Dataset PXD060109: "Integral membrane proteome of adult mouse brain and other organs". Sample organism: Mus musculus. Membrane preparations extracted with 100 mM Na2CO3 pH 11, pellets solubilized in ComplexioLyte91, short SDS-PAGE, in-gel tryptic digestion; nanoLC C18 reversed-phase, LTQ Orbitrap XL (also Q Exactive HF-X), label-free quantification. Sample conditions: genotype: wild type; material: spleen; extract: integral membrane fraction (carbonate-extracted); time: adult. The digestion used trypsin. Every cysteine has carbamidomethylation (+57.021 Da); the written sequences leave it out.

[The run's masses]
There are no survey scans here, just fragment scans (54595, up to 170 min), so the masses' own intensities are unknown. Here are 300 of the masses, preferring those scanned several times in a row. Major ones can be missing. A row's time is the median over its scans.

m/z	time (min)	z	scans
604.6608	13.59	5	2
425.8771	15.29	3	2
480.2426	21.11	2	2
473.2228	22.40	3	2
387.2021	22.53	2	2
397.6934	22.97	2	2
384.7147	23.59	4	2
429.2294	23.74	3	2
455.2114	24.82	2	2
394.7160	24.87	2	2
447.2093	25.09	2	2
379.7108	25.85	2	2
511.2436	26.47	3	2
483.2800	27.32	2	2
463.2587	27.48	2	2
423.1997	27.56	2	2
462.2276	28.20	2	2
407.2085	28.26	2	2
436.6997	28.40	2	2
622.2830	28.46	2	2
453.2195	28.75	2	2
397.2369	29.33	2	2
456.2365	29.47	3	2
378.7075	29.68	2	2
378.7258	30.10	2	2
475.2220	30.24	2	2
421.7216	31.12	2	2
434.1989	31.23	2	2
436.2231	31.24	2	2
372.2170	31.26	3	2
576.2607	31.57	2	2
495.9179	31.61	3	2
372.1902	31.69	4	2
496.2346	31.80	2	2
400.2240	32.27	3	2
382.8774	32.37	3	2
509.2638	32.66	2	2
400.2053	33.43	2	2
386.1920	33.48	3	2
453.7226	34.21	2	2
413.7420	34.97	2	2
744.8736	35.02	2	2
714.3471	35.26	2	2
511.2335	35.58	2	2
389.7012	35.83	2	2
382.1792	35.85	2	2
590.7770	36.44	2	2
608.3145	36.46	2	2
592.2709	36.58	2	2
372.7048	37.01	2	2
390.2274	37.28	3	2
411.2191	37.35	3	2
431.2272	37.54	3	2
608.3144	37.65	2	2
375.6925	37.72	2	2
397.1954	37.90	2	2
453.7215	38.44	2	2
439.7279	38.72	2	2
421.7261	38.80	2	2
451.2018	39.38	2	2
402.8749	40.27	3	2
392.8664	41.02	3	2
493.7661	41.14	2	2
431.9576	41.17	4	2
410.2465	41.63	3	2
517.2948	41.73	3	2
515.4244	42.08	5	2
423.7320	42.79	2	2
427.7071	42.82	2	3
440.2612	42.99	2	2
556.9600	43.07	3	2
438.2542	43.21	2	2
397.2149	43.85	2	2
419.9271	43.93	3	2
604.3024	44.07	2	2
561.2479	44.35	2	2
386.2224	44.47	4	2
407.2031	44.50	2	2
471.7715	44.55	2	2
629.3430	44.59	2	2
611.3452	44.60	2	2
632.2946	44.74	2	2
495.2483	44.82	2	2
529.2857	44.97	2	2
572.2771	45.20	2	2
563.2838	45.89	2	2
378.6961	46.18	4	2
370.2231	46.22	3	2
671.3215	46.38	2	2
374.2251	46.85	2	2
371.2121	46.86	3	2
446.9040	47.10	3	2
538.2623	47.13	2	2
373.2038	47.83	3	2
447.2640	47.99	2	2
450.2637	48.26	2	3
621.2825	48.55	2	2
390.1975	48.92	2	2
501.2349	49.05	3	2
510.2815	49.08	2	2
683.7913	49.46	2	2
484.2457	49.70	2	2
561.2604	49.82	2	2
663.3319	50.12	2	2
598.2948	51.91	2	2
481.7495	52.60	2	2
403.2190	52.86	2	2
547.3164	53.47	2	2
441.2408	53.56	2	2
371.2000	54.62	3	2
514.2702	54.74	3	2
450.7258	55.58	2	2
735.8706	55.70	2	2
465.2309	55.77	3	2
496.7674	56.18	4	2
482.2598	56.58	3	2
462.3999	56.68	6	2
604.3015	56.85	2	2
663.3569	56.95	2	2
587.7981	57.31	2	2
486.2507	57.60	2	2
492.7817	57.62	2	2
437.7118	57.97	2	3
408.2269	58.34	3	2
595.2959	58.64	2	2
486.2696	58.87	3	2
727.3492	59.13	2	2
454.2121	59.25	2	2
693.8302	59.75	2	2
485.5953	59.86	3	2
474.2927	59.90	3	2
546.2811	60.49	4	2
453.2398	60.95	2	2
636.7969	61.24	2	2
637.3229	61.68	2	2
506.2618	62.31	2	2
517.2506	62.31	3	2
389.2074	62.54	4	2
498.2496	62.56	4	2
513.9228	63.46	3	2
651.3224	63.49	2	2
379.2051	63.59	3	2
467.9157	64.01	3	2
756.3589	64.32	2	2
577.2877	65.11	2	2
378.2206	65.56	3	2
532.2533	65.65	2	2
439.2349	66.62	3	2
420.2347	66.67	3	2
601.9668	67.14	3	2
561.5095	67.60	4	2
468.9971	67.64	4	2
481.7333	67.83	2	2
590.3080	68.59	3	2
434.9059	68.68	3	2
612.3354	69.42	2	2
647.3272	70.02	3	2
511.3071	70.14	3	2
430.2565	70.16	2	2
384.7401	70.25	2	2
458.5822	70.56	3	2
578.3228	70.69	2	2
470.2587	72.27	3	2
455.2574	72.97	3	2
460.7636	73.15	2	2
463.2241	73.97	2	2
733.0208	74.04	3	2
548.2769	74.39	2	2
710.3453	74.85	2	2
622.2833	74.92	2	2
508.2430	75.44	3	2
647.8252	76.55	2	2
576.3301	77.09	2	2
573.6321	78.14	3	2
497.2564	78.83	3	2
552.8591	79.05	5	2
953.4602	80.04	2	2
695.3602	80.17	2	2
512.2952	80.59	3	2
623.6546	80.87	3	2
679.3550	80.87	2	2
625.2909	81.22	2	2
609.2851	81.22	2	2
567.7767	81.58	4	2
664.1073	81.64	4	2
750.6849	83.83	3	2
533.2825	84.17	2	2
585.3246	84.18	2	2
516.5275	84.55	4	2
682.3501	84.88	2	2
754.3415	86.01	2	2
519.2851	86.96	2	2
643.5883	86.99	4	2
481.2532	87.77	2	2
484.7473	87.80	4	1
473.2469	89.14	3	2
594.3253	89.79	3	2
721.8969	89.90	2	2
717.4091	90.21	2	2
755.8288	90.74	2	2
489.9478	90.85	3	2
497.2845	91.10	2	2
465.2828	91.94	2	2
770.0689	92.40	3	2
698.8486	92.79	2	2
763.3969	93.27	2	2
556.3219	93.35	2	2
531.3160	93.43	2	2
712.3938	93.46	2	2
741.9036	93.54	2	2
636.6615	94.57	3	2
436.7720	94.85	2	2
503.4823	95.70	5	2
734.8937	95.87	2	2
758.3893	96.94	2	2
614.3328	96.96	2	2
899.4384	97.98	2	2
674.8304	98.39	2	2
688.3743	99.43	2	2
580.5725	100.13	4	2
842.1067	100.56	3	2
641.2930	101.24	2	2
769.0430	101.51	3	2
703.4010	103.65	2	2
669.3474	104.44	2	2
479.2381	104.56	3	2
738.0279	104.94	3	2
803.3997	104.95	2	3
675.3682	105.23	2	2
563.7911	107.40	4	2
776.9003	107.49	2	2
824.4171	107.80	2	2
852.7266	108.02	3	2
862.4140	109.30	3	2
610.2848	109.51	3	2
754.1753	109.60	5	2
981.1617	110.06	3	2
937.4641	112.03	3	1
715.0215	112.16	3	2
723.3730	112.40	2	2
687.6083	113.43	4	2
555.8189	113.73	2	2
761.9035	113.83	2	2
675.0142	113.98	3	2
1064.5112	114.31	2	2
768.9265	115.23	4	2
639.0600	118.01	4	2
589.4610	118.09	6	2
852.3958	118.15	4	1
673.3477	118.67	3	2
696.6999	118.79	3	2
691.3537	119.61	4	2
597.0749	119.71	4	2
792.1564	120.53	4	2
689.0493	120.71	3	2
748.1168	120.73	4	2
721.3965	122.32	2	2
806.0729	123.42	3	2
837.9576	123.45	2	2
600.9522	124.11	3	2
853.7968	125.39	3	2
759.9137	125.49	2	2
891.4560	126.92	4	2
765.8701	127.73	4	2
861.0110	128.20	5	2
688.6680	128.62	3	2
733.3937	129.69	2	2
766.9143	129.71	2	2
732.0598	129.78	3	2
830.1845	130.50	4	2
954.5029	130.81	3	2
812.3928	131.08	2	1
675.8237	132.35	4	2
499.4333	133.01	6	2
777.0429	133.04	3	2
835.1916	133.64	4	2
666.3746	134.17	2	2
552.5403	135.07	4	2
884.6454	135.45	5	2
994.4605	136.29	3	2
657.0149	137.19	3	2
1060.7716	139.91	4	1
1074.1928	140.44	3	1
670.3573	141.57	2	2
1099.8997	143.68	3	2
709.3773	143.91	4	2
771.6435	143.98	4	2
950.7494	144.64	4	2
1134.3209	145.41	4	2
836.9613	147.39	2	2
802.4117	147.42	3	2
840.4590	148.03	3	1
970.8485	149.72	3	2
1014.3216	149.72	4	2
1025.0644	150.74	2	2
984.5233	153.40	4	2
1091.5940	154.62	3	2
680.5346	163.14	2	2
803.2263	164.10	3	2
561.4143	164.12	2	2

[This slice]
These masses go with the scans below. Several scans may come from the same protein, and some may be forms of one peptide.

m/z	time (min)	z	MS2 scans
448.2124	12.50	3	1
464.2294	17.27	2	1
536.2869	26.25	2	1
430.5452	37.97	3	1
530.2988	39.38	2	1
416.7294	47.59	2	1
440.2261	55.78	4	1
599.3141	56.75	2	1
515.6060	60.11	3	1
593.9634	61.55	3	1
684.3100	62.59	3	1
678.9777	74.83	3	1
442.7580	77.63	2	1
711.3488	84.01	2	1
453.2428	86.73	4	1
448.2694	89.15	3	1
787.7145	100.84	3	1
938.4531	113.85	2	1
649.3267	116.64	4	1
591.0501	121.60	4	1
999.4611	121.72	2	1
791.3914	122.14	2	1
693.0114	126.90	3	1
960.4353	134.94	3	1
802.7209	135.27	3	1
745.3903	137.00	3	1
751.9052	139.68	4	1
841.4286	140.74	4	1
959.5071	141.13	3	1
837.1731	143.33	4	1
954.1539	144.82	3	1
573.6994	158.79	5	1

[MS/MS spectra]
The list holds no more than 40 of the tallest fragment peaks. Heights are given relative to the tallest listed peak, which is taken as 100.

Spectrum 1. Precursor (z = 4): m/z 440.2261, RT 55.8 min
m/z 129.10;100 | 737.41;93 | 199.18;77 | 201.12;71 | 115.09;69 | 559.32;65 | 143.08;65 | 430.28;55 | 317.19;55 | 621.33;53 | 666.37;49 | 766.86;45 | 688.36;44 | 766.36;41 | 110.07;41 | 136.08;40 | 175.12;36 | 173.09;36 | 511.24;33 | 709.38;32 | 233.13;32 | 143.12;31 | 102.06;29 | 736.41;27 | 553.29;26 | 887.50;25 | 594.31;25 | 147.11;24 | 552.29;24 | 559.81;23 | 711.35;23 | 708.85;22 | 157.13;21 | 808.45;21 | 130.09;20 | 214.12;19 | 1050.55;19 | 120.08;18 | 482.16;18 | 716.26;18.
Peak assignments: 175.12 [y1+] | 317.19 [y3+] | 430.28 [y4+] | 559.32 [y5+] | 688.36 [y6+] | 887.50 [y8+] | 1050.55 [y9+] | 594.31 [y10++] | 708.85 [y12++] | 766.36 [y13++] | 511.24 [y13+++] | 199.18 [a2+] | 482.16 [int(DNDH)] | 102.06 [Imm-E] | 110.07 [Imm-H] | 136.08 [Imm-Y] | 766.86 [y13++ M+1]
Candidate: LIDNDHYAKEEIAAR
Estimated probability: 99%
Protein: Spectrin alpha chain, erythrocytic 1 (Spta1, P08032)

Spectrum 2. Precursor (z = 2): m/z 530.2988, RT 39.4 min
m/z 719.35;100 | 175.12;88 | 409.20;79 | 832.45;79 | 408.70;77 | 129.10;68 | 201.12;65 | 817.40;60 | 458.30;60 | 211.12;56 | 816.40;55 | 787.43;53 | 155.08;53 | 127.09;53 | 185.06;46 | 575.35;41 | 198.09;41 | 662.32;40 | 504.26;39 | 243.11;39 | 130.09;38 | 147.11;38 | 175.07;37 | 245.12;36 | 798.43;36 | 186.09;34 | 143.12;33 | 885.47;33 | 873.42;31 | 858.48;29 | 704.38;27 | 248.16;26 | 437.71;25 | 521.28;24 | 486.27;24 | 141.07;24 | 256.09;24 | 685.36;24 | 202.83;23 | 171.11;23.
Peak assignments: 175.12 [y1+] | 575.35 [y5+] | 704.38 [y6+] | 832.45 [y7+] | 685.36 [b6+] | 798.43 [b7+] | 885.47 [b8+] | 245.12 [y2-NH3+] | 486.27 [y8-NH3++] | 211.12 [b2-NH3+]
Candidate: ARQESLLSR
Estimated probability: 99%
Protein: Spectrin alpha chain, erythrocytic 1 (Spta1, P08032)
Probable second peptide in the scan: GGAGPGGTGGGWK (2+, m/z 529.75): 147.11 [y1+] | 186.09 [b3+] | 243.11 [b4+] | 662.32 [y7+] | 816.40 [y9+] | 873.42 [y10+]

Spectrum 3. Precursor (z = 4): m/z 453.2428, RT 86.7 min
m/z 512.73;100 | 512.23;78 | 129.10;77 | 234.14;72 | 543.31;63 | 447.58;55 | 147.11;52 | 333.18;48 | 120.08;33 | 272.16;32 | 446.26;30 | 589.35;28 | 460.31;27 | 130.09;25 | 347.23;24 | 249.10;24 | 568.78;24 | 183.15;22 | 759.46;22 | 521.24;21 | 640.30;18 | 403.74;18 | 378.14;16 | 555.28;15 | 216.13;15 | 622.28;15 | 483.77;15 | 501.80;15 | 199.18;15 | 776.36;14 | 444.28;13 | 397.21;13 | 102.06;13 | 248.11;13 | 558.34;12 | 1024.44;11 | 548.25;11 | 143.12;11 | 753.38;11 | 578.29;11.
Peak assignments: 147.11 [y1+] | 333.18 [y3+] | 446.26 [y4+] | 543.31 [y5+] | 272.16 [y5++] | 521.24 [b8++] | 129.10 [y1-H2O+] | 130.09 [y1-NH3+] | 248.11 [b2-H2O+] | 249.10 [b2-NH3+] | 378.14 [b3-NH3+] | 1024.44 [b8-NH3+] | 512.23 [b8-H2O++] | 512.73 [b8-NH3++] | 568.78 [b9-H2O++] | 397.21 [int(PLGE)] | 548.25 [int(FERD)] | 102.06 [Imm-E] | 120.08 [Imm-F]
Candidate: QHEVFERDIIPLGEK
Estimated probability: 90%
Protein: Spectrin alpha chain, erythrocytic 1 (Spta1, P08032)
Probable second peptide in the scan: QDLDKGLELISK (3+, m/z 453.59): 234.14 [y2+] | 347.23 [y3+] | 460.31 [y4+] | 589.35 [y5+] | 759.46 [y7+]

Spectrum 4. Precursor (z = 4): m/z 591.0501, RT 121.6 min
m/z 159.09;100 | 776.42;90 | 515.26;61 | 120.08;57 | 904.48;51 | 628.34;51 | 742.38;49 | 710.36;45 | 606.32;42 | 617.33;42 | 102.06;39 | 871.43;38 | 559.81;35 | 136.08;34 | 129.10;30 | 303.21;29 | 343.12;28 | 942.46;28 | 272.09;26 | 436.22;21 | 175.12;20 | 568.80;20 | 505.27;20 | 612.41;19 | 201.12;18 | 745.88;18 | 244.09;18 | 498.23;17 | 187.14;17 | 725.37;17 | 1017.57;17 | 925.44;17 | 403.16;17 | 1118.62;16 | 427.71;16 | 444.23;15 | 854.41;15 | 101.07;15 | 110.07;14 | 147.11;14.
Peak assignments: 147.11 [y1+] | 303.21 [y2+] | 505.27 [y4+] | 606.32 [y5+] | 776.42 [y7+] | 904.48 [y8+] | 1017.57 [y9+] | 1118.62 [y10+] | 559.81 [y10++] | 617.33 [y11++] | 710.36 [y12++] | 745.88 [y13++] | 515.26 [b4+] | 628.34 [b5+] | 742.38 [b6+] | 871.43 [b7+] | 436.22 [b7++] | 942.46 [b8+] | 129.10 [y1-H2O+] | 444.23 [y8-NH3++] | 498.23 [b4-NH3+] | 427.71 [b7-NH3++] | 925.44 [b8-NH3+] | 101.07 [a1+] | 244.09 [int(NE)] | 403.16 [int(WDT)] | 102.06 [Imm-E] | 159.09 [Imm-W]
Candidate: QRTELNEAWDTLQGLTSDRK
Estimated probability: 99%
Protein: Spectrin alpha chain, erythrocytic 1 (Spta1, P08032)

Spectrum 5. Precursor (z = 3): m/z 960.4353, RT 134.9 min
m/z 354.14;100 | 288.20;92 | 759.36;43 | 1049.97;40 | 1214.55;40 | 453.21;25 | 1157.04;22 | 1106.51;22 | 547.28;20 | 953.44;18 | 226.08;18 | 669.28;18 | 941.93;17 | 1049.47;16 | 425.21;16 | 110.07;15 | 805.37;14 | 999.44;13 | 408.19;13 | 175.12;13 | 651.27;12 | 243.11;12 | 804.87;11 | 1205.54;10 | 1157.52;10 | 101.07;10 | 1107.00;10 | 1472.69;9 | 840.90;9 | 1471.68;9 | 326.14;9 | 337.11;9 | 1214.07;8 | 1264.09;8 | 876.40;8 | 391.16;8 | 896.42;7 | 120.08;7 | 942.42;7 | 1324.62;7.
Peak assignments: 175.12 [y1+] | 288.20 [y2+] | 547.28 [y5+] | 759.36 [y7+] | 896.42 [y8+] | 953.44 [y9+] | 1324.62 [y12+] | 1471.68 [y13+] | 804.87 [y14++] | 1049.47 [y19++] | 226.08 [b2+] | 354.14 [b3+] | 453.21 [b4+] | 669.28 [b6+] | 1205.54 [y22-NH3++] | 337.11 [b3-NH3+] | 651.27 [b6-H2O+] | 326.14 [a3+] | 425.21 [a4+] | 243.11 [int(NQ)] | 101.07 [Imm-Q] | 110.07 [Imm-H] | 120.08 [Imm-F] | 805.37 [y14++ M+1] | 1049.97 [y19++ M+1] | 1472.69 [y13+ M+1]
Candidate: (-17.03)-QNQVDTLTDMAAHFEEIGHPDSGDIR
Estimated probability: 99%
Protein: Spectrin alpha chain, erythrocytic 1 (Spta1, P08032)

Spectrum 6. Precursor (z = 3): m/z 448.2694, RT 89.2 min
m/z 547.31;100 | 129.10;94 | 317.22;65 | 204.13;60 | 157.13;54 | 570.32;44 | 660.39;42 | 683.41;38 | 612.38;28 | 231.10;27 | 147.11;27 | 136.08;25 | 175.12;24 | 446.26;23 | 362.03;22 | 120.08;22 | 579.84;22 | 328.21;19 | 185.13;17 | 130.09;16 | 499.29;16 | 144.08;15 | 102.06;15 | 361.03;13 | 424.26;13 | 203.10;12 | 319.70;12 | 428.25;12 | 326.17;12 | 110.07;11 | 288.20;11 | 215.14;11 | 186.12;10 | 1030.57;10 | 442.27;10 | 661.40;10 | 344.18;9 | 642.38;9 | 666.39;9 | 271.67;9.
Peak assignments: 147.11 [y1+] | 204.13 [y2+] | 317.22 [y3+] | 446.26 [y4+] | 547.31 [y5+] | 660.39 [y6+] | 1030.57 [y9+] | 579.84 [y10++] | 185.13 [b2+] | 442.27 [b4+] | 570.32 [b5+] | 683.41 [b6+] | 129.10 [y1-H2O+] | 130.09 [y1-NH3+] | 186.12 [y2-H2O+] | 428.25 [y4-H2O+] | 642.38 [y6-H2O+] | 424.26 [b4-H2O+] | 157.13 [a2+] | 203.10 [int(TE-CO)] | 215.14 [int(LT)] | 231.10 [int(TE)] | 326.17 [int(LTE-H2O)] | 344.18 [int(LTE)] | 499.29 [int(LKEQ)] | 102.06 [Imm-E]
Candidate: ALKEQLLTELGK
Estimated probability: 99%
Protein: Spectrin alpha chain, erythrocytic 1 (Spta1, P08032)

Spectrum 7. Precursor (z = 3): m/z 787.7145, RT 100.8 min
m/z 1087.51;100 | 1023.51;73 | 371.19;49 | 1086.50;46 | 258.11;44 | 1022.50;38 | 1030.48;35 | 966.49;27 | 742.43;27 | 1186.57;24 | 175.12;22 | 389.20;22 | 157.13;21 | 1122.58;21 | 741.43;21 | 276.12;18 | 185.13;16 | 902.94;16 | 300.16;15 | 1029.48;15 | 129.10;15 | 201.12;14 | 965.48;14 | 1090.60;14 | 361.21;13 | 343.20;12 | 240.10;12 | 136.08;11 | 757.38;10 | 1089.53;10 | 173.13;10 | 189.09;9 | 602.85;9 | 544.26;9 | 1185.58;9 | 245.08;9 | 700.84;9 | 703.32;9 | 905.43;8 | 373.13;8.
Peak assignments: 175.12 [y1+] | 905.43 [y7+] | 700.84 [y12++] | 757.38 [y13++] | 902.94 [y15++] | 185.13 [b2+] | 300.16 [b3+] | 157.13 [a2+] | 136.08 [Imm-Y]
Candidate: LADEQYQLLSSAHAVEM(+15.99)FHR
Estimated probability: 90%
Protein: Spectrin alpha chain, erythrocytic 1 (Spta1, P08032)

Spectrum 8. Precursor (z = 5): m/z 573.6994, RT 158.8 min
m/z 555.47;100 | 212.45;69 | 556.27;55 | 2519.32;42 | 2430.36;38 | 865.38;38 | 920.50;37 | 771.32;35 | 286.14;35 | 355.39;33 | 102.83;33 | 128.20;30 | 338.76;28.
Peak assignments: 920.50 [y15++] | 556.27 [b6+]
Candidate: ALNAADPGSDLLSVQALQRQHEVFER
Estimated probability: 60%
Protein: Spectrin alpha chain, erythrocytic 1 (Spta1, P08032), if the peptide is right

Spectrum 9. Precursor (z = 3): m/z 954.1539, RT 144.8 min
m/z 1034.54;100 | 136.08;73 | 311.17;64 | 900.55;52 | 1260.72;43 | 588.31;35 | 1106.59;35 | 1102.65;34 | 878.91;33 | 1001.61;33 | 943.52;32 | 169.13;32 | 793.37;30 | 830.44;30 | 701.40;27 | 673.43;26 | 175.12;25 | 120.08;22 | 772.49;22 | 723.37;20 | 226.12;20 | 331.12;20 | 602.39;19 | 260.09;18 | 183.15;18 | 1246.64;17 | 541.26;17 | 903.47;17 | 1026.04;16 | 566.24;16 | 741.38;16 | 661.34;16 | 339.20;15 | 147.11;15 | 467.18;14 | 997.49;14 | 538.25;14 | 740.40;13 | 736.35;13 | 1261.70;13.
Peak assignments: 175.12 [y1+] | 740.40 [y6+] | 903.47 [y7+] | 1246.64 [y10+] | 1034.54 [y17++] | 467.18 [b4+] | 566.24 [b5+] | 793.37 [b7+] | 1026.04 [y17-NH3++] | 538.25 [a5+] | 311.17 [int(PVN)] | 339.20 [int(IPQ)] | 136.08 [Imm-Y]
Candidate: (-17.03)-QEEPVNIPQLQQQVETLYHSLLDR
Estimated probability: 90%
Protein: Spectrin alpha chain, erythrocytic 1 (Spta1, P08032)
Probable second peptide in the scan: SGDAPITVQQLGTAYVSATTGAVATALGLK (3+, m/z 954.51): 147.11 [y1+] | 260.09 [b3+] | 331.12 [b4+] | 541.26 [b6+] | 602.39 [y6+] | 673.43 [y7+] | 741.38 [b8+] | 772.49 [y8+] | 900.55 [y10+] | 997.49 [b10+] | 1102.65 [y12+] | 1260.72 [y14+]

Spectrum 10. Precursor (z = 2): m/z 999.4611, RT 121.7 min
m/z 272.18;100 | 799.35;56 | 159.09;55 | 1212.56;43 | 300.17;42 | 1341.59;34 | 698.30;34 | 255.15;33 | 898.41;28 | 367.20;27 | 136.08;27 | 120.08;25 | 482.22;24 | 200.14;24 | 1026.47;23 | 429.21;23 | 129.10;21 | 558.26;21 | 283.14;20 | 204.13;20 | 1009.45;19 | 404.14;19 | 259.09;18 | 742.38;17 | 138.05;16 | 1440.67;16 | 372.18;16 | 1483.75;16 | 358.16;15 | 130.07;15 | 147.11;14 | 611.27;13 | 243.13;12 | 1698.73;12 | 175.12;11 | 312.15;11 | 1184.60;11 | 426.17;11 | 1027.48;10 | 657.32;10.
Peak assignments: 147.11 [y1+] | 204.13 [y2+] | 367.20 [y3+] | 482.22 [y4+] | 611.27 [y5+] | 698.30 [y6+] | 799.35 [y7+] | 898.41 [y8+] | 1026.47 [y9+] | 1212.56 [y10+] | 1341.59 [y11+] | 1440.67 [y12+] | 1698.73 [y14+] | 300.17 [b2+] | 429.21 [b3+] | 558.26 [b4+] | 657.32 [b5+] | 129.10 [y1-H2O+] | 1009.45 [y9-NH3+] | 272.18 [a2+] | 243.13 [int(LE)] | 259.09 [int(EE)] | 358.16 [int(EEV)] | 372.18 [int(LEE)] | 136.08 [Imm-Y] | 159.09 [Imm-W]
Candidate: WLEEVEWQVTSEDYGK
Estimated probability: 99%
Protein: Spectrin alpha chain, erythrocytic 1 (Spta1, P08032)

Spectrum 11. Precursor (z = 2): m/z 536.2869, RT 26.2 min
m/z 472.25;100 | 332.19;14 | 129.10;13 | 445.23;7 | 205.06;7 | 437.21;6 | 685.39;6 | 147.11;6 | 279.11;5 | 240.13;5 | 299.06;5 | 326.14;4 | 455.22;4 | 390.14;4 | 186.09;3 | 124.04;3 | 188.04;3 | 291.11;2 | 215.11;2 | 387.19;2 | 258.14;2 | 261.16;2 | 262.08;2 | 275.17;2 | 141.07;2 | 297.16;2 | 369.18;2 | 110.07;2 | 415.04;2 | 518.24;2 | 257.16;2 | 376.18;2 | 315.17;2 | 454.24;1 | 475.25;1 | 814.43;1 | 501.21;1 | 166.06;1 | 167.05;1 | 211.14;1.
Peak assignments: 147.11 [y1+] | 261.16 [y2+] | 376.18 [y3+] | 475.25 [y4+] | 685.39 [y6+] | 814.43 [y7+] | 258.14 [b2+] | 387.19 [b3+] | 129.10 [y1-H2O+] | 240.13 [b2-H2O+] | 369.18 [b3-H2O+] | 454.24 [b8-H2O++]
Candidate: EKEPIVDNK
Estimated probability: 90%
Protein: Spectrin alpha chain, erythrocytic 1 (Spta1, P08032)

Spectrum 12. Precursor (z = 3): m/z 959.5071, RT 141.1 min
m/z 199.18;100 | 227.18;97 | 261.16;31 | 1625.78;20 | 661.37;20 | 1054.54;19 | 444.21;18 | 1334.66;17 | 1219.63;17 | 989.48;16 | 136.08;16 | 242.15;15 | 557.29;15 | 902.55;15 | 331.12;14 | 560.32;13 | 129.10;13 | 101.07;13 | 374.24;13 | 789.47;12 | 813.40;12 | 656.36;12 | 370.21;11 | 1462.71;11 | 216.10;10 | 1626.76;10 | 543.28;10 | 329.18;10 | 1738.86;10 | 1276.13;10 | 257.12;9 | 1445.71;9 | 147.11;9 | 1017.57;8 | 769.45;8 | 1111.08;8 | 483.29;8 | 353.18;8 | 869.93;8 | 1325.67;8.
Peak assignments: 147.11 [y1+] | 261.16 [y2+] | 374.24 [y3+] | 560.32 [y4+] | 661.37 [y5+] | 789.47 [y6+] | 902.55 [y7+] | 1017.57 [y8+] | 1219.63 [y10+] | 1334.66 [y11+] | 1462.71 [y12+] | 1625.78 [y13+] | 813.40 [y13++] | 1738.86 [y14+] | 869.93 [y14++] | 1054.54 [y17++] | 1111.08 [y18++] | 1276.13 [y21++] | 1325.67 [y22++] | 227.18 [b2+] | 656.36 [b6+] | 769.45 [b7+] | 129.10 [y1-H2O+] | 1445.71 [y12-NH3+] | 989.48 [y16-NH3++] | 199.18 [a2+] | 216.10 [int(SQ)] | 242.15 [int(QL)] | 257.12 [int(QQ)] | 329.18 [int(SQL)] | 331.12 [int(DSQ)] | 370.21 [int(LQQ)] | 444.21 [int(DSQL)] | 483.29 [int(QLLQ)] | 101.07 [Imm-Q] | 136.08 [Imm-Y]
Candidate: LLVDSQLLQQLYQDSDDLKTWINK
Estimated probability: 99%
Protein: Spectrin alpha chain, erythrocytic 1 (Spta1, P08032)

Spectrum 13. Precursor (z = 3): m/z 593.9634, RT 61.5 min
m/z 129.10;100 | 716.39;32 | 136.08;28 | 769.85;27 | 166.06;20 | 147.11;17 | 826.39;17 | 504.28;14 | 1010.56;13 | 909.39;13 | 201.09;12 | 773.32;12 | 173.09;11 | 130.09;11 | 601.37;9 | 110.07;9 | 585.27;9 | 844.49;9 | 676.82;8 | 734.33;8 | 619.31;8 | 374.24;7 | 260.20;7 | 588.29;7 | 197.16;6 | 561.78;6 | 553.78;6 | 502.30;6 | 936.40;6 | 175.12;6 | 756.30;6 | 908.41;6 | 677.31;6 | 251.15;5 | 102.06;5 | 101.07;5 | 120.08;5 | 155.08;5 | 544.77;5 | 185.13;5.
Peak assignments: 147.11 [y1+] | 260.20 [y2+] | 374.24 [y3+] | 502.30 [y4+] | 601.37 [y5+] | 716.39 [y6+] | 844.49 [y7+] | 504.28 [y8++] | 619.31 [y10++] | 676.82 [y11++] | 734.33 [y12++] | 769.85 [y13++] | 826.39 [y14++] | 773.32 [b7+] | 936.40 [b8+] | 129.10 [y1-H2O+] | 130.09 [y1-NH3+] | 756.30 [b7-NH3+] | 588.29 [precursor-NH3+++] | 185.13 [int(LA)] | 101.07 [Imm-Q] | 136.08 [Imm-Y]
Candidate: KLADDDDYKDVQNLK
Estimated probability: 99%
Protein: Spectrin alpha chain, erythrocytic 1 (Spta1, P08032)

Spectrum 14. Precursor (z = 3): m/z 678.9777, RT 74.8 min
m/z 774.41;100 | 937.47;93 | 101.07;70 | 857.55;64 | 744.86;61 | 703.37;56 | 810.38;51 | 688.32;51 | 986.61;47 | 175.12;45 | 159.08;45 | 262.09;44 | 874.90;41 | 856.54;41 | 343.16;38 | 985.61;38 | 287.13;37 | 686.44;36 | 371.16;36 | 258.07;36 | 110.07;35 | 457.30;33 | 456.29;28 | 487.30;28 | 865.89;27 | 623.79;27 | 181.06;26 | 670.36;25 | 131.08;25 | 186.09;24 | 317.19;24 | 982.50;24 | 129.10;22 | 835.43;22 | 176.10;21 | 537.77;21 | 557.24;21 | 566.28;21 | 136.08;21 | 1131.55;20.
Peak assignments: 175.12 [y1+] | 317.19 [y3+] | 487.30 [y5+] | 703.37 [y7+] | 774.41 [y8+] | 937.47 [y9+] | 537.77 [y10++] | 1131.55 [y11+] | 566.28 [y11++] | 623.79 [y12++] | 688.32 [y13++] | 744.86 [y14++] | 810.38 [y15++] | 874.90 [y16++] | 159.08 [b2+] | 287.13 [b3+] | 865.89 [y16-H2O++] | 131.08 [a2+] | 186.09 [int(GQ)] | 101.07 [Imm-Q] | 110.07 [Imm-H] | 136.08 [Imm-Y]
Candidate: TGQEMIEDGHYASEAVAAR
Estimated probability: 99%
Protein: Spectrin alpha chain, erythrocytic 1 (Spta1, P08032)

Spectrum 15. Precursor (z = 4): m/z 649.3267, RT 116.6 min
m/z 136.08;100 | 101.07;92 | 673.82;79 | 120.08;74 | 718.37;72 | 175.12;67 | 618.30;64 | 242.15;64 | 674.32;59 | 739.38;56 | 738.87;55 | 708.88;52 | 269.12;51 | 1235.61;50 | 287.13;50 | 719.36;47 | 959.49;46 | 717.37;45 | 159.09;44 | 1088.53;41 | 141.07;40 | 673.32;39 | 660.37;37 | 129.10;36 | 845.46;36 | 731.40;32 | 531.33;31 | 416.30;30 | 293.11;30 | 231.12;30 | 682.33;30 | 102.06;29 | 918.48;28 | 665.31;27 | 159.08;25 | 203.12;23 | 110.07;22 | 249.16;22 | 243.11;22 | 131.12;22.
Peak assignments: 175.12 [y1+] | 416.30 [y3+] | 531.33 [y4+] | 660.37 [y5+] | 731.40 [y6+] | 959.49 [y8+] | 1088.53 [y9+] | 1235.61 [y10+] | 618.30 [y10++] | 682.33 [y11++] | 738.87 [y12++] | 159.08 [b2+] | 287.13 [b3+] | 673.32 [y11-H2O++] | 673.82 [y11-NH3++] | 141.07 [b2-H2O+] | 269.12 [b3-H2O+] | 674.32 [b6-H2O+] | 242.15 [int(QL)] | 243.11 [int(NQ)] | 293.11 [int(YE)] | 101.07 [Imm-Q] | 102.06 [Imm-E] | 120.08 [Imm-F] | 136.08 [Imm-Y] | 739.38 [y12++ M+1]
Candidate: GTQLYEANQLLQFENNAEDLKR
Estimated probability: 99%
Protein: Spectrin alpha chain, erythrocytic 1 (Spta1, P08032)

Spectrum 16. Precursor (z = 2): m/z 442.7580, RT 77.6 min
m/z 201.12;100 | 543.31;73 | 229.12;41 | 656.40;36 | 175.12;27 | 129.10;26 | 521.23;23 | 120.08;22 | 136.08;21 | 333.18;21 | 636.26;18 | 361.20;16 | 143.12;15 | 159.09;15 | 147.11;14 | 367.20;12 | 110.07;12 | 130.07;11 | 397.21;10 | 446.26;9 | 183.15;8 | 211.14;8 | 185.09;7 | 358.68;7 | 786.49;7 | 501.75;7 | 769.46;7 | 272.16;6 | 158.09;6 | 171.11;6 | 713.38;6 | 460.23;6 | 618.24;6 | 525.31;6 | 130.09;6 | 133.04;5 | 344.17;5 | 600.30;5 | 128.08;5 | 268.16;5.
Relative to scan 3, the neutral mass is about 925.44 Da lighter. Shared peaks include that scan's y1+, y3+, y4+, y5+ and y5++.
Peak assignments: 147.11 [y1+] | 333.18 [y3+] | 446.26 [y4+] | 543.31 [y5+] | 272.16 [y5++] | 656.40 [y6+] | 229.12 [b2+] | 129.10 [y1-H2O+] | 130.09 [y1-NH3+] | 201.12 [a2+] | 143.12 [int(LG-CO)] | 171.11 [int(LG)] | 183.15 [int(IP-CO)] | 211.14 [int(IP)] | 268.16 [int(PLG)] | 397.21 [int(PLGE)]
Candidate: DIIPLGEK
Estimated probability: 99%
Protein: Spectrin alpha chain, erythrocytic 1 (Spta1, P08032)

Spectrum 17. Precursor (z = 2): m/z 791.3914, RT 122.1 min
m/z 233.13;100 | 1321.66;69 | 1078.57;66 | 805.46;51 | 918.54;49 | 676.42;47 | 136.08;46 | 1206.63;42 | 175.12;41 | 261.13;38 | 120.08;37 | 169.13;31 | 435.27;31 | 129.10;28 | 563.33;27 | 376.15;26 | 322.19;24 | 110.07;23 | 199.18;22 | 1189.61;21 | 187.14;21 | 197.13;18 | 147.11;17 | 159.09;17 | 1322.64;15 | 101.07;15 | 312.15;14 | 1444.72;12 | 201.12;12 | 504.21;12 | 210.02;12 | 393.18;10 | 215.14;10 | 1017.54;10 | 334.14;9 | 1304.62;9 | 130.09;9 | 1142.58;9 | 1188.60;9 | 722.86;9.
Peak assignments: 175.12 [y1+] | 322.19 [y2+] | 435.27 [y3+] | 563.33 [y4+] | 676.42 [y5+] | 805.46 [y6+] | 918.54 [y7+] | 1078.57 [y8+] | 1206.63 [y9+] | 1321.66 [y10+] | 261.13 [b2+] | 376.15 [b3+] | 504.21 [b4+] | 1189.61 [y9-NH3+] | 1304.62 [y10-NH3+] | 197.13 [b2-CH4SO+] | 312.15 [b3-CH4SO+] | 233.13 [a2+] | 101.07 [Imm-Q] | 120.08 [Imm-F]
Candidate: M(+15.99)LDQCLELQLFR
Estimated probability: 99%
Protein: Spectrin alpha chain, erythrocytic 1 (Spta1, P08032)

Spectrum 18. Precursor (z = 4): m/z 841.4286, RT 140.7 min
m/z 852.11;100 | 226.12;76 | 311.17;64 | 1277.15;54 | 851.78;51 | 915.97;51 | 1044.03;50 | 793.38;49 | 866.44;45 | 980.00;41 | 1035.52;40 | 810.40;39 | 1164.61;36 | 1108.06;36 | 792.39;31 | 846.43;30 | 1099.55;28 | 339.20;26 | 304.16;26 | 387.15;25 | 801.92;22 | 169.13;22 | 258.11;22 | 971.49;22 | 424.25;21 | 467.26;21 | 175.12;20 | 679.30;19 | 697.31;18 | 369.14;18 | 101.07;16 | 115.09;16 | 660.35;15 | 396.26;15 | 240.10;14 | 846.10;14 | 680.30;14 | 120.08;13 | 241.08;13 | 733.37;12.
Peak assignments: 175.12 [y1+] | 304.16 [y2+] | 660.35 [y5+] | 801.92 [y13++] | 866.44 [y14++] | 915.97 [y15++] | 980.00 [y16++] | 1044.03 [y17++] | 1108.06 [y18++] | 1164.61 [y19++] | 1277.15 [y21++] | 851.78 [y21+++] | 258.11 [b2+] | 387.15 [b3+] | 697.31 [b6+] | 810.40 [b7+] | 1035.52 [b9+] | 971.49 [y16-NH3++] | 1099.55 [y18-NH3++] | 240.10 [b2-H2O+] | 241.08 [b2-NH3+] | 369.14 [b3-H2O+] | 679.30 [b6-H2O+] | 680.30 [b6-NH3+] | 792.39 [b7-H2O+] | 793.38 [b7-NH3+] | 101.07 [a1+] | 226.12 [int(PQ)] | 311.17 [int(PVN)] | 339.20 [int(IPQ)] | 424.25 [int(PVNI)] | 467.26 [int(PQLQ)] | 852.11 [y21+++ M+1]
Candidate: QEEPVNIPQLQQQVETLYHSLLDRAEER
Estimated probability: 99%
Protein: Spectrin alpha chain, erythrocytic 1 (Spta1, P08032)

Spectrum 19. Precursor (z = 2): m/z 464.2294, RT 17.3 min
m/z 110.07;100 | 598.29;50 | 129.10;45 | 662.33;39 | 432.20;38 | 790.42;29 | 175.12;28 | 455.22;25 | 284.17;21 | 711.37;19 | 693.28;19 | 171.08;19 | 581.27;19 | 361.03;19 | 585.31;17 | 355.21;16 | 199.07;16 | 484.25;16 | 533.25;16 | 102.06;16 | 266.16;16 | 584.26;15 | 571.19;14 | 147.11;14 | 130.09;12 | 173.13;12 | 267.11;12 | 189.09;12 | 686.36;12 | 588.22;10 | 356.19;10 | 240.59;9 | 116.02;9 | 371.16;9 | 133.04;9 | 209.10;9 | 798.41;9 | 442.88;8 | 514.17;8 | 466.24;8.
Peak assignments: 147.11 [y1+] | 284.17 [y2+] | 355.21 [y3+] | 484.25 [y4+] | 598.29 [y5+] | 356.19 [y6++] | 798.41 [y7+] | 129.10 [y1-H2O+] | 130.09 [y1-NH3+] | 266.16 [y2-H2O+] | 466.24 [y4-H2O+] | 581.27 [y5-NH3+] | 199.07 [b2-H2O+] | 102.06 [a1+] | 189.09 [a2+] | 455.22 [precursor-H2O++] | 209.10 [int(AH)] | 110.07 [Imm-H]
Candidate: ESLNEAHK
Estimated probability: 99%
Protein: Spectrin alpha chain, erythrocytic 1 (Spta1, P08032)
Probable second peptide in the scan: HESCGQCTPCR (3+, m/z 464.51): 175.12 [y1+] | 267.11 [b2+] | 432.20 [y3+] | 514.17 [b4+] | 533.25 [y4+] | 571.19 [b5+] | 693.28 [y5+]

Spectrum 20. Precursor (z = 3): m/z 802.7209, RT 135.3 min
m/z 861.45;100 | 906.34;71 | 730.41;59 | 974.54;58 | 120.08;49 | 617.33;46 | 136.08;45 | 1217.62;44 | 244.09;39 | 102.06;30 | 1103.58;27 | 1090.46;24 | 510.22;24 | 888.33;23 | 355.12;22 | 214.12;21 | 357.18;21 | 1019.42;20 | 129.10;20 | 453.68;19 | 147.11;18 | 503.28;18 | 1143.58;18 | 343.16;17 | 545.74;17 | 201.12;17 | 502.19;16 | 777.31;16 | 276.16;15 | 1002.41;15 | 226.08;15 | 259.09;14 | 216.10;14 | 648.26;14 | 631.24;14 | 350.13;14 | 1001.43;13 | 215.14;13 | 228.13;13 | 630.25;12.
Peak assignments: 147.11 [y1+] | 276.16 [y2+] | 503.28 [y4+] | 617.33 [y5+] | 730.41 [y6+] | 861.45 [y7+] | 974.54 [y8+] | 1103.58 [y9+] | 1217.62 [y10+] | 648.26 [b5+] | 777.31 [b6+] | 906.34 [b7+] | 1019.42 [b8+] | 1090.46 [b9+] | 129.10 [y1-H2O+] | 355.12 [b3-NH3+] | 502.19 [b4-NH3+] | 630.25 [b5-H2O+] | 631.24 [b5-NH3+] | 888.33 [b7-H2O+] | 1001.43 [b8-H2O+] | 1002.41 [b8-NH3+] | 214.12 [int(VN)] | 216.10 [int(QD-CO)] | 228.13 [int(LN)] | 244.09 [int(QD)] | 259.09 [int(EE)] | 343.16 [int(VNE)] | 357.18 [int(NEI)] | 102.06 [Imm-E] | 120.08 [Imm-F]
Candidate: QQDFEEELAVNEIMLNNLEK
Estimated probability: 98%
Protein: Spectrin alpha chain, erythrocytic 1 (Spta1, P08032)

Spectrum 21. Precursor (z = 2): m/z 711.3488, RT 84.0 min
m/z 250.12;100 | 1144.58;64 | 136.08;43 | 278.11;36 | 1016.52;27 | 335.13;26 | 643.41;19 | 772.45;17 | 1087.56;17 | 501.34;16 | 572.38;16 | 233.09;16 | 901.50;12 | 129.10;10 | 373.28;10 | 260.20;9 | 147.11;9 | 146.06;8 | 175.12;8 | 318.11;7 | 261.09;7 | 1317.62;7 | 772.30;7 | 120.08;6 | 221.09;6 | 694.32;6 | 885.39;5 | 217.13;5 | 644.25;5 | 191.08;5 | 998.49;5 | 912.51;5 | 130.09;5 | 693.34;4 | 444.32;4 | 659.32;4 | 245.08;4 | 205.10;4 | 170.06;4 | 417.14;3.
Peak assignments: 147.11 [y1+] | 260.20 [y2+] | 373.28 [y3+] | 444.32 [y4+] | 501.34 [y5+] | 572.38 [y6+] | 643.41 [y7+] | 772.45 [y8+] | 901.50 [y9+] | 1016.52 [y10+] | 1087.56 [y11+] | 1144.58 [y12+] | 278.11 [b2+] | 335.13 [b3+] | 129.10 [y1-H2O+] | 130.09 [y1-NH3+] | 261.09 [b2-NH3+] | 318.11 [b3-NH3+] | 250.12 [a2+] | 221.09 [int(YG)] | 245.08 [int(DE)] | 136.08 [Imm-Y]
Candidate: NYGADEEAAGALLK
Estimated probability: 99%
Protein: Spectrin alpha chain, erythrocytic 1 (Spta1, P08032)

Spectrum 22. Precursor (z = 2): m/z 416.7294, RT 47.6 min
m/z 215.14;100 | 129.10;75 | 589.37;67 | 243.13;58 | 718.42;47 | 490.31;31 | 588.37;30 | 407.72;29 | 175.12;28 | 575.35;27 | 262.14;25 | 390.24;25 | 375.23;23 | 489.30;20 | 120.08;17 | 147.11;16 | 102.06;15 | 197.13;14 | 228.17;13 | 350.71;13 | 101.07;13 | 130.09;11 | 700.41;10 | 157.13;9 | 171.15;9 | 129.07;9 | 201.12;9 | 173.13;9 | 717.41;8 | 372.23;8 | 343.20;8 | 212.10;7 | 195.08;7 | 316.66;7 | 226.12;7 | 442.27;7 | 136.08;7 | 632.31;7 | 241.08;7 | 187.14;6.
Peak assignments: 175.12 [y1+] | 375.23 [y3+] | 575.35 [y5+] | 241.08 [b2-NH3+] | 101.07 [a1+] | 407.72 [precursor-H2O++] | 102.06 [Imm-E]
Candidate: QESLLSR
Estimated probability: 85%
Protein: Spectrin alpha chain, erythrocytic 1 (Spta1, P08032)

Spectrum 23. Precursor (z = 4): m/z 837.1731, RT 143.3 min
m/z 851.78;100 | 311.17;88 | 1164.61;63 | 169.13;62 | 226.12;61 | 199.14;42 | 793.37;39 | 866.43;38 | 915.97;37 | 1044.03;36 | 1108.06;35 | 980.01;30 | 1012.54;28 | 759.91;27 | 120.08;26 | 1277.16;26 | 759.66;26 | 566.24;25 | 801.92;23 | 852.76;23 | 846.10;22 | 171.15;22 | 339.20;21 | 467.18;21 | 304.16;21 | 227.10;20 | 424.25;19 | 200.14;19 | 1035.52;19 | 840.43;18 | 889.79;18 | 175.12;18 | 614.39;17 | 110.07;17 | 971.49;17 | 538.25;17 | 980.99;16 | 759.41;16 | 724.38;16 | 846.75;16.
Compared with scan 18, this peptide measures about 17.02 Da lighter. The peaks in common include scan 18's y14++, y15++, y16++, y17++, y18++, y19++, y21++ and y21+++. Shifted by that mass: scan 18's b7+ to 793.37.
Peak assignments: 175.12 [y1+] | 304.16 [y2+] | 801.92 [y13++] | 866.43 [y14++] | 915.97 [y15++] | 980.01 [y16++] | 1044.03 [y17++] | 1108.06 [y18++] | 1164.61 [y19++] | 1277.16 [y21++] | 851.78 [y21+++] | 467.18 [b4+] | 566.24 [b5+] | 793.37 [b7+] | 971.49 [y16-NH3++] | 1035.52 [y17-NH3++] | 538.25 [a5+] | 226.12 [int(PQ)] | 227.10 [int(EP)] | 311.17 [int(PVN)] | 339.20 [int(IPQ)] | 424.25 [int(PVNI)] | 110.07 [Imm-H]
Candidate: (-17.03)-QEEPVNIPQLQQQVETLYHSLLDRAEER
Estimated probability: 90%
Protein: Spectrin alpha chain, erythrocytic 1 (Spta1, P08032)

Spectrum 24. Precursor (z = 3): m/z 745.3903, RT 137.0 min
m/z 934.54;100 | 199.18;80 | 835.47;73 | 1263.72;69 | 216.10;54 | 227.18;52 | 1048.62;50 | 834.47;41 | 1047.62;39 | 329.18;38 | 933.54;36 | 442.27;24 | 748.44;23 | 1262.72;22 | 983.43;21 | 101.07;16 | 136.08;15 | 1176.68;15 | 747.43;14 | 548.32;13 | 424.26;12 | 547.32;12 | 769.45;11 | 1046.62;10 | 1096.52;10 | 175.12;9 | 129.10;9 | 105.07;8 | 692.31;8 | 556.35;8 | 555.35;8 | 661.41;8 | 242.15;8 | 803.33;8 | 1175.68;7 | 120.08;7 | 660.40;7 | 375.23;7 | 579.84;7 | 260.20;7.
Compared with scan 12, the neutral mass is about 642.35 Da lighter. Recurring here: scan 12's b2+ and b7+. Shifted by that mass: scan 12's y7+ to 260.20 (y2+ here), y11+ to 692.31 (y6+ here), y13+ to 983.43 (y8+ here), y14+ to 1096.52 (y9+ here).
Peak assignments: 260.20 [y2+] | 692.31 [y6+] | 983.43 [y8+] | 1096.52 [y9+] | 227.18 [b2+] | 769.45 [b7+] | 129.10 [y1-H2O+] | 803.33 [y7-NH3+] | 199.18 [a2+] | 329.18 [int(SQL)] | 101.07 [Imm-Q] | 136.08 [Imm-Y]
Candidate: LLVDSQLLQQLYQDSDDLK
Estimated probability: 90%
Protein: Spectrin alpha chain, erythrocytic 1 (Spta1, P08032)
Probable second peptide in the scan: LISQIVSSITASLR (2+, m/z 744.44): 175.12 [y1+] | 442.27 [b4+] | 547.32 [y5+] | 555.35 [b5+] | 660.40 [y6+] | 747.43 [y7+] | 834.47 [y8+] | 933.54 [y9+] | 1046.62 [y10+]

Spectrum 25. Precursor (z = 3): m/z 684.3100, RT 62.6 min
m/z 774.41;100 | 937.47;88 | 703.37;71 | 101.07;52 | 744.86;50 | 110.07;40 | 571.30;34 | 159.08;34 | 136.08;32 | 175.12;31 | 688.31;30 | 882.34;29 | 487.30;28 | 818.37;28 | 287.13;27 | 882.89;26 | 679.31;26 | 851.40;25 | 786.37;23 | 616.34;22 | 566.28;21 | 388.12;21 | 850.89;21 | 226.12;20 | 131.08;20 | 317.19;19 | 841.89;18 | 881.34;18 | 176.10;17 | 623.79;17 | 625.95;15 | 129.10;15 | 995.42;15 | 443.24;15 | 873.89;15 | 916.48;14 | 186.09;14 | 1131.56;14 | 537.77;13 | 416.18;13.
Compared with scan 14, the neutral mass is about 16.00 Da heavier. The peaks in common include that scan's y8+, y9+, y10++, y11+, y11++, y12++, y13++ and y14++. Shifted by that mass, divided by the ion's charge: scan 14's y15++ to 818.37, y16++ to 882.89.
Peak assignments: 175.12 [y1+] | 317.19 [y3+] | 487.30 [y5+] | 616.34 [y6+] | 703.37 [y7+] | 774.41 [y8+] | 937.47 [y9+] | 537.77 [y10++] | 1131.56 [y11+] | 566.28 [y11++] | 623.79 [y12++] | 688.31 [y13++] | 744.86 [y14++] | 818.37 [y15++] | 882.89 [y16++] | 159.08 [b2+] | 287.13 [b3+] | 416.18 [b4+] | 679.31 [y13-H2O++] | 786.37 [y15-CH4SO++] | 850.89 [y16-CH4SO++] | 873.89 [y16-H2O++] | 131.08 [a2+] | 186.09 [int(GQ)] | 101.07 [Imm-Q] | 110.07 [Imm-H] | 136.08 [Imm-Y] | 851.40 [y16-CH4SO++ M+1]
Candidate: TGQEM(+15.99)IEDGHYASEAVAAR
Estimated probability: 99%
Protein: Spectrin alpha chain, erythrocytic 1 (Spta1, P08032)

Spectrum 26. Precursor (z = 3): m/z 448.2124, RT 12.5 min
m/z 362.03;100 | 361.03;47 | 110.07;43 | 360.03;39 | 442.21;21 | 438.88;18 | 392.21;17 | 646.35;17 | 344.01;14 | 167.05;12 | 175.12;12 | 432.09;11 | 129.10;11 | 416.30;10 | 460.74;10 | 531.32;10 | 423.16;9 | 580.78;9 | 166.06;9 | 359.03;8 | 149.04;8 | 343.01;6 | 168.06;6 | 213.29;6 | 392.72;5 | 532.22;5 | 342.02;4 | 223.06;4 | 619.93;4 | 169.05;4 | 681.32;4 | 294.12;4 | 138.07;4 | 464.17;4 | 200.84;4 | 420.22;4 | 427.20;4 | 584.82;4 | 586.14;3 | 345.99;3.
Peak assignments: 175.12 [y1+] | 416.30 [y3+] | 531.32 [y4+] | 646.35 [y5+] | 392.21 [y6++] | 460.74 [y7++] | 166.06 [b1+] | 294.12 [b2+] | 423.16 [b3+] | 464.17 [b7++] | 580.78 [y9-NH3++] | 138.07 [a1+] | 442.21 [precursor-H2O+++] | 532.22 [int(QEHH)] | 110.07 [Imm-H]
Candidate: (+27.99)-HQEHHDDIKR
Estimated probability: 85%
Protein: Spectrin alpha chain, erythrocytic 1 (Spta1, P08032)

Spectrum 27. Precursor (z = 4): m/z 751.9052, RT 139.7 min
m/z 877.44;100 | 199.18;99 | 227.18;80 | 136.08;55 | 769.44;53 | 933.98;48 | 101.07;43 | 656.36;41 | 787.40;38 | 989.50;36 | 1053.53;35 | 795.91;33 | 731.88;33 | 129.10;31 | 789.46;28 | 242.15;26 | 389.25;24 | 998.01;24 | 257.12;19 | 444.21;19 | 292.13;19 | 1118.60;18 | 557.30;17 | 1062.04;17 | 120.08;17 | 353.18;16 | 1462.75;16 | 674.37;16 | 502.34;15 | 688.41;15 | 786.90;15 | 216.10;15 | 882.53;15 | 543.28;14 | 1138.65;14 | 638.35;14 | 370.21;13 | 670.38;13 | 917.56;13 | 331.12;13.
Relative to scan 12, the neutral mass is about 128.09 Da heavier. Shared peaks include that scan's b2+, b6+ and b7+. Shifted by that mass: that scan's y2+ to 389.25 (y3+ here), y3+ to 502.34 (y4+ here), y4+ to 688.41 (y5+ here), y5+ to 789.46 (y6+ here), y6+ to 917.56 (y7+ here).
Peak assignments: 389.25 [y3+] | 502.34 [y4+] | 688.41 [y5+] | 789.46 [y6+] | 917.56 [y7+] | 674.37 [y11++] | 1462.75 [y12+] | 731.88 [y12++] | 795.91 [y13++] | 877.44 [y14++] | 933.98 [y15++] | 998.01 [y16++] | 1062.04 [y17++] | 227.18 [b2+] | 656.36 [b6+] | 769.44 [b7+] | 882.53 [b8+] | 1138.65 [b10+] | 129.10 [y1-H2O+] | 786.90 [y13-H2O++] | 787.40 [y13-NH3++] | 989.50 [y16-NH3++] | 1053.53 [y17-NH3++] | 638.35 [b6-H2O+] | 199.18 [a2+] | 216.10 [int(SQ)] | 242.15 [int(QL)] | 257.12 [int(QQ)] | 292.13 [int(YQ)] | 331.12 [int(DSQ)] | 370.21 [int(LQQ)] | 444.21 [int(DSQL)] | 101.07 [Imm-Q] | 136.08 [Imm-Y]
Candidate: LLVDSQLLQQLYQDSDDLKTWINKK
Estimated probability: 99%
Protein: Spectrin alpha chain, erythrocytic 1 (Spta1, P08032)

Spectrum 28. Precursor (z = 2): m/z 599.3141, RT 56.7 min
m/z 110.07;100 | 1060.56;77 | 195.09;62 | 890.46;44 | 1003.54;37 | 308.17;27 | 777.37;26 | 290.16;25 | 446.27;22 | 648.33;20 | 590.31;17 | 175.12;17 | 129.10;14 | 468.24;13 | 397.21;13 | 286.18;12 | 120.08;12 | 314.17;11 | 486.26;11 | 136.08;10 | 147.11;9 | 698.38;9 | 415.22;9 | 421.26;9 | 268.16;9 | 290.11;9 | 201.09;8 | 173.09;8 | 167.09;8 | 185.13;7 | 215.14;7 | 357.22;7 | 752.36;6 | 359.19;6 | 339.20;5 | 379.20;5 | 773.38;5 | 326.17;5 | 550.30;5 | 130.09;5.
Peak assignments: 175.12 [y1+] | 446.27 [y4+] | 648.33 [y6+] | 777.37 [y7+] | 890.46 [y8+] | 1003.54 [y9+] | 1060.56 [y10+] | 195.09 [b2+] | 308.17 [b3+] | 421.26 [b4+] | 550.30 [b5+] | 752.36 [b7+] | 290.16 [b3-H2O+] | 167.09 [a2+] | 590.31 [precursor-H2O++] | 173.09 [int(TA)] | 110.07 [Imm-H]
Candidate: HGLLESDVTAR
Estimated probability: 99%
Protein: Spectrin alpha chain, erythrocytic 1 (Spta1, P08032)

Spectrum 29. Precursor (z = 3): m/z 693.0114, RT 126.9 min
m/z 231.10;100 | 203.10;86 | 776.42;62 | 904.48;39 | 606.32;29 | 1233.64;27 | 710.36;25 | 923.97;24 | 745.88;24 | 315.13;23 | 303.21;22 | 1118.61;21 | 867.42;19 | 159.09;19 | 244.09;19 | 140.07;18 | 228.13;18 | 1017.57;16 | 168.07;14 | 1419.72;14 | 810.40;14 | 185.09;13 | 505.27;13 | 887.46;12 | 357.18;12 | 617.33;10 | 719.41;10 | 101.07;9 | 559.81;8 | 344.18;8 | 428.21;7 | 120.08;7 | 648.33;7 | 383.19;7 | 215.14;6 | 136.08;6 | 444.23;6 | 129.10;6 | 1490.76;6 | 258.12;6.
Against scan 4, this peptide measures about 284.16 Da lighter. The peaks in common include that scan's y7+, y8+, y9+, y10+, y10++, y11++, y12++ and y13++. Shifted by that mass: that scan's b4+ to 231.10 (b2+ here), b5+ to 344.18 (b3+ here).
Peak assignments: 303.21 [y2+] | 505.27 [y4+] | 606.32 [y5+] | 719.41 [y6+] | 776.42 [y7+] | 904.48 [y8+] | 1017.57 [y9+] | 1118.61 [y10+] | 559.81 [y10++] | 1233.64 [y11+] | 617.33 [y11++] | 1419.72 [y12+] | 710.36 [y12++] | 1490.76 [y13+] | 745.88 [y13++] | 810.40 [y14++] | 867.42 [y15++] | 923.97 [y16++] | 231.10 [b2+] | 344.18 [b3+] | 129.10 [y1-H2O+] | 887.46 [y8-NH3+] | 444.23 [y8-NH3++] | 203.10 [a2+] | 215.14 [int(TL)] | 228.13 [int(LN)] | 244.09 [int(NE)] | 258.12 [int(AW)] | 315.13 [int(NEA)] | 357.18 [int(ELN)] | 428.21 [int(LNEA)] | 101.07 [Imm-Q] | 159.09 [Imm-W]
Candidate: TELNEAWDTLQGLTSDRK
Estimated probability: 99%
Protein: Spectrin alpha chain, erythrocytic 1 (Spta1, P08032)

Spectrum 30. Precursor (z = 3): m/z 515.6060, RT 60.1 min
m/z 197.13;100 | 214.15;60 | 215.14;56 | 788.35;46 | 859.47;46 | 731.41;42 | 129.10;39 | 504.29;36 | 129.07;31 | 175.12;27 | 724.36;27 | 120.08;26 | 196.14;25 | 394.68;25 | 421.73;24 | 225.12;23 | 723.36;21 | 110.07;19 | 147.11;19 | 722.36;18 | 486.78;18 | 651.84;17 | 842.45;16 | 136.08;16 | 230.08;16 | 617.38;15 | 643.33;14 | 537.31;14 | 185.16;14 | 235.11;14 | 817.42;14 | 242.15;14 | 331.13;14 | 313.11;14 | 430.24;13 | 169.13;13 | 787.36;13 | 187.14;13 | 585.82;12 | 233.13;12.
Peak assignments: 175.12 [y1+] | 504.29 [y4+] | 617.38 [y5+] | 731.41 [y6+] | 859.47 [y7+] | 430.24 [y7++] | 486.78 [y8++] | 537.31 [y9++] | 651.84 [y11++] | 842.45 [y7-NH3+] | 421.73 [y7-NH3++] | 585.82 [y10-NH3++] | 643.33 [y11-NH3++] | 225.12 [b2-H2O+] | 215.14 [a2+] | 313.11 [int(DNT-H2O)] | 331.13 [int(DNT)]
Candidate: EIDNTLQNINSKR
Estimated probability: 99%
Protein: Spectrin alpha chain, erythrocytic 1 (Spta1, P08032)

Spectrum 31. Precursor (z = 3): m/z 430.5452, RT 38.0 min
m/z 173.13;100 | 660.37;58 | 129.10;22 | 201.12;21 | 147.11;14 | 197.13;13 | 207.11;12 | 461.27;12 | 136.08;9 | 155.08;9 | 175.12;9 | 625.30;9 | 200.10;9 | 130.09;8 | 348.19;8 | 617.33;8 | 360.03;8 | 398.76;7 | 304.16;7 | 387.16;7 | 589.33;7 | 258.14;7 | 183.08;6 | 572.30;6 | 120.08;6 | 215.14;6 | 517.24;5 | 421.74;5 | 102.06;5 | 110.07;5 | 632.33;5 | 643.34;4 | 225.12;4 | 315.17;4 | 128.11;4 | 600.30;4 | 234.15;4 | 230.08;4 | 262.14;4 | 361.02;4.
Peak assignments: 147.11 [y1+] | 262.14 [y2+] | 632.33 [y5+] | 129.10 [y1-H2O+] | 130.09 [y1-NH3+] | 421.74 [y7-NH3++] | 183.08 [b2-H2O+] | 102.06 [a1+]
Candidate: EADDVKEQIDK
Estimated probability: 90%
Protein: Spectrin alpha chain, erythrocytic 1 (Spta1, P08032)

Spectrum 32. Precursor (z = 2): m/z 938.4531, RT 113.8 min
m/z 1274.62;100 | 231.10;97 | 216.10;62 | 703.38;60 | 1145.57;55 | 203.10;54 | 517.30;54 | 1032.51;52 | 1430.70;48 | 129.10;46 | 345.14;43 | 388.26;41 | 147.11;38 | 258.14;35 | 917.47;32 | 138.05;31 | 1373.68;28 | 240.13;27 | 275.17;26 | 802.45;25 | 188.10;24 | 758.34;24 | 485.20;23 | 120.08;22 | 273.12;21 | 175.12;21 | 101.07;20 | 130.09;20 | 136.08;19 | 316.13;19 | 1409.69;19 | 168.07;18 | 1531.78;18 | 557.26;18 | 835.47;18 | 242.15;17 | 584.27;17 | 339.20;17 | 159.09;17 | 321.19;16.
Peak assignments: 147.11 [y1+] | 275.17 [y2+] | 388.26 [y3+] | 517.30 [y4+] | 703.38 [y5+] | 802.45 [y6+] | 917.47 [y7+] | 1032.51 [y8+] | 1145.57 [y9+] | 1274.62 [y10+] | 1373.68 [y11+] | 1430.70 [y12+] | 1531.78 [y13+] | 231.10 [b2+] | 345.14 [b3+] | 129.10 [y1-H2O+] | 130.09 [y1-NH3+] | 258.14 [y2-NH3+] | 485.20 [b5-H2O+] | 584.27 [b6-H2O+] | 203.10 [a2+] | 188.10 [int(NT-CO)] | 216.10 [int(NT)] | 242.15 [int(LQ)] | 273.12 [int(NTG)] | 316.13 [int(WE)] | 101.07 [Imm-Q] | 159.09 [Imm-W]
Candidate: TENTGVELDDVWELQK
Estimated probability: 99%
Protein: Spectrin alpha chain, erythrocytic 1 (Spta1, P08032)

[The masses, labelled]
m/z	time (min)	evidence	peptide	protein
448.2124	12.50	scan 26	(+27.99)-HQEHHDDIKR	Spta1
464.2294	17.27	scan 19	ESLNEAHK	Spta1
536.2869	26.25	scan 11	EKEPIVDNK	Spta1
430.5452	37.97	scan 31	EADDVKEQIDK	Spta1
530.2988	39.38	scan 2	ARQESLLSR	Spta1
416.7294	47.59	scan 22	QESLLSR	Spta1
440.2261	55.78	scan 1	LIDNDHYAKEEIAAR	Spta1
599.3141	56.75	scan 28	HGLLESDVTAR	Spta1
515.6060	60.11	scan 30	EIDNTLQNINSKR	Spta1
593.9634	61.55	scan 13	KLADDDDYKDVQNLK	Spta1
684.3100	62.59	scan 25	TGQEM(+15.99)IEDGHYASEAVAAR	Spta1
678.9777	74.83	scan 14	TGQEMIEDGHYASEAVAAR	Spta1
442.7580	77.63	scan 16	DIIPLGEK	Spta1
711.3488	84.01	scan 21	NYGADEEAAGALLK	Spta1
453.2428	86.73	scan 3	QHEVFERDIIPLGEK	Spta1
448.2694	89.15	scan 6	ALKEQLLTELGK	Spta1
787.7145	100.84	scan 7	LADEQYQLLSSAHAVEM(+15.99)FHR	Spta1
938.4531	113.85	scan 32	TENTGVELDDVWELQK	Spta1
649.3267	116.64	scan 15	GTQLYEANQLLQFENNAEDLKR	Spta1
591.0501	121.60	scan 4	QRTELNEAWDTLQGLTSDRK	Spta1
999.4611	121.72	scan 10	WLEEVEWQVTSEDYGK	Spta1
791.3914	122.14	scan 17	M(+15.99)LDQCLELQLFR	Spta1
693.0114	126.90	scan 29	TELNEAWDTLQGLTSDRK	Spta1
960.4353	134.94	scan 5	(-17.03)-QNQVDTLTDMAAHFEEIGHPDSGDIR	Spta1
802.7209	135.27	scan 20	QQDFEEELAVNEIMLNNLEK	Spta1
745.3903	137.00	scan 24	LLVDSQLLQQLYQDSDDLK	Spta1
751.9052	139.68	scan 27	LLVDSQLLQQLYQDSDDLKTWINKK	Spta1
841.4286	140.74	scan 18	QEEPVNIPQLQQQVETLYHSLLDRAEER	Spta1
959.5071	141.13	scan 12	LLVDSQLLQQLYQDSDDLKTWINK	Spta1
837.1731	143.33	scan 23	(-17.03)-QEEPVNIPQLQQQVETLYHSLLDRAEER	Spta1
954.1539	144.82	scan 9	(-17.03)-QEEPVNIPQLQQQVETLYHSLLDR	Spta1
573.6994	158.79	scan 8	ALNAADPGSDLLSVQALQRQHEVFER (uncertain)	Spta1, if the peptide is right

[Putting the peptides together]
- Scans 1, 2, 3, 4, 5, 6, 7, 9, 10, 11, 12, 13, 14, 15, 16, 17, 18, 19, 20, 21, 22, 23, 24, 25, 26, 27, 28, 29, 30, 31 and 32: 29 peptides of Spectrin alpha chain, erythrocytic 1 (Spta1, P08032). These scans cover residues 575-599, 601-615, 621-659, 678-715, 727-772, 915-937, 1045-1072, 1101-1116, 1169-1199, 1222-1236, 1261-1288, 1329-1338, 1363-1375, 1388-1399, 1458-1472 and 1482-1493 of its 2415 residues. Scan 8 may belong here too.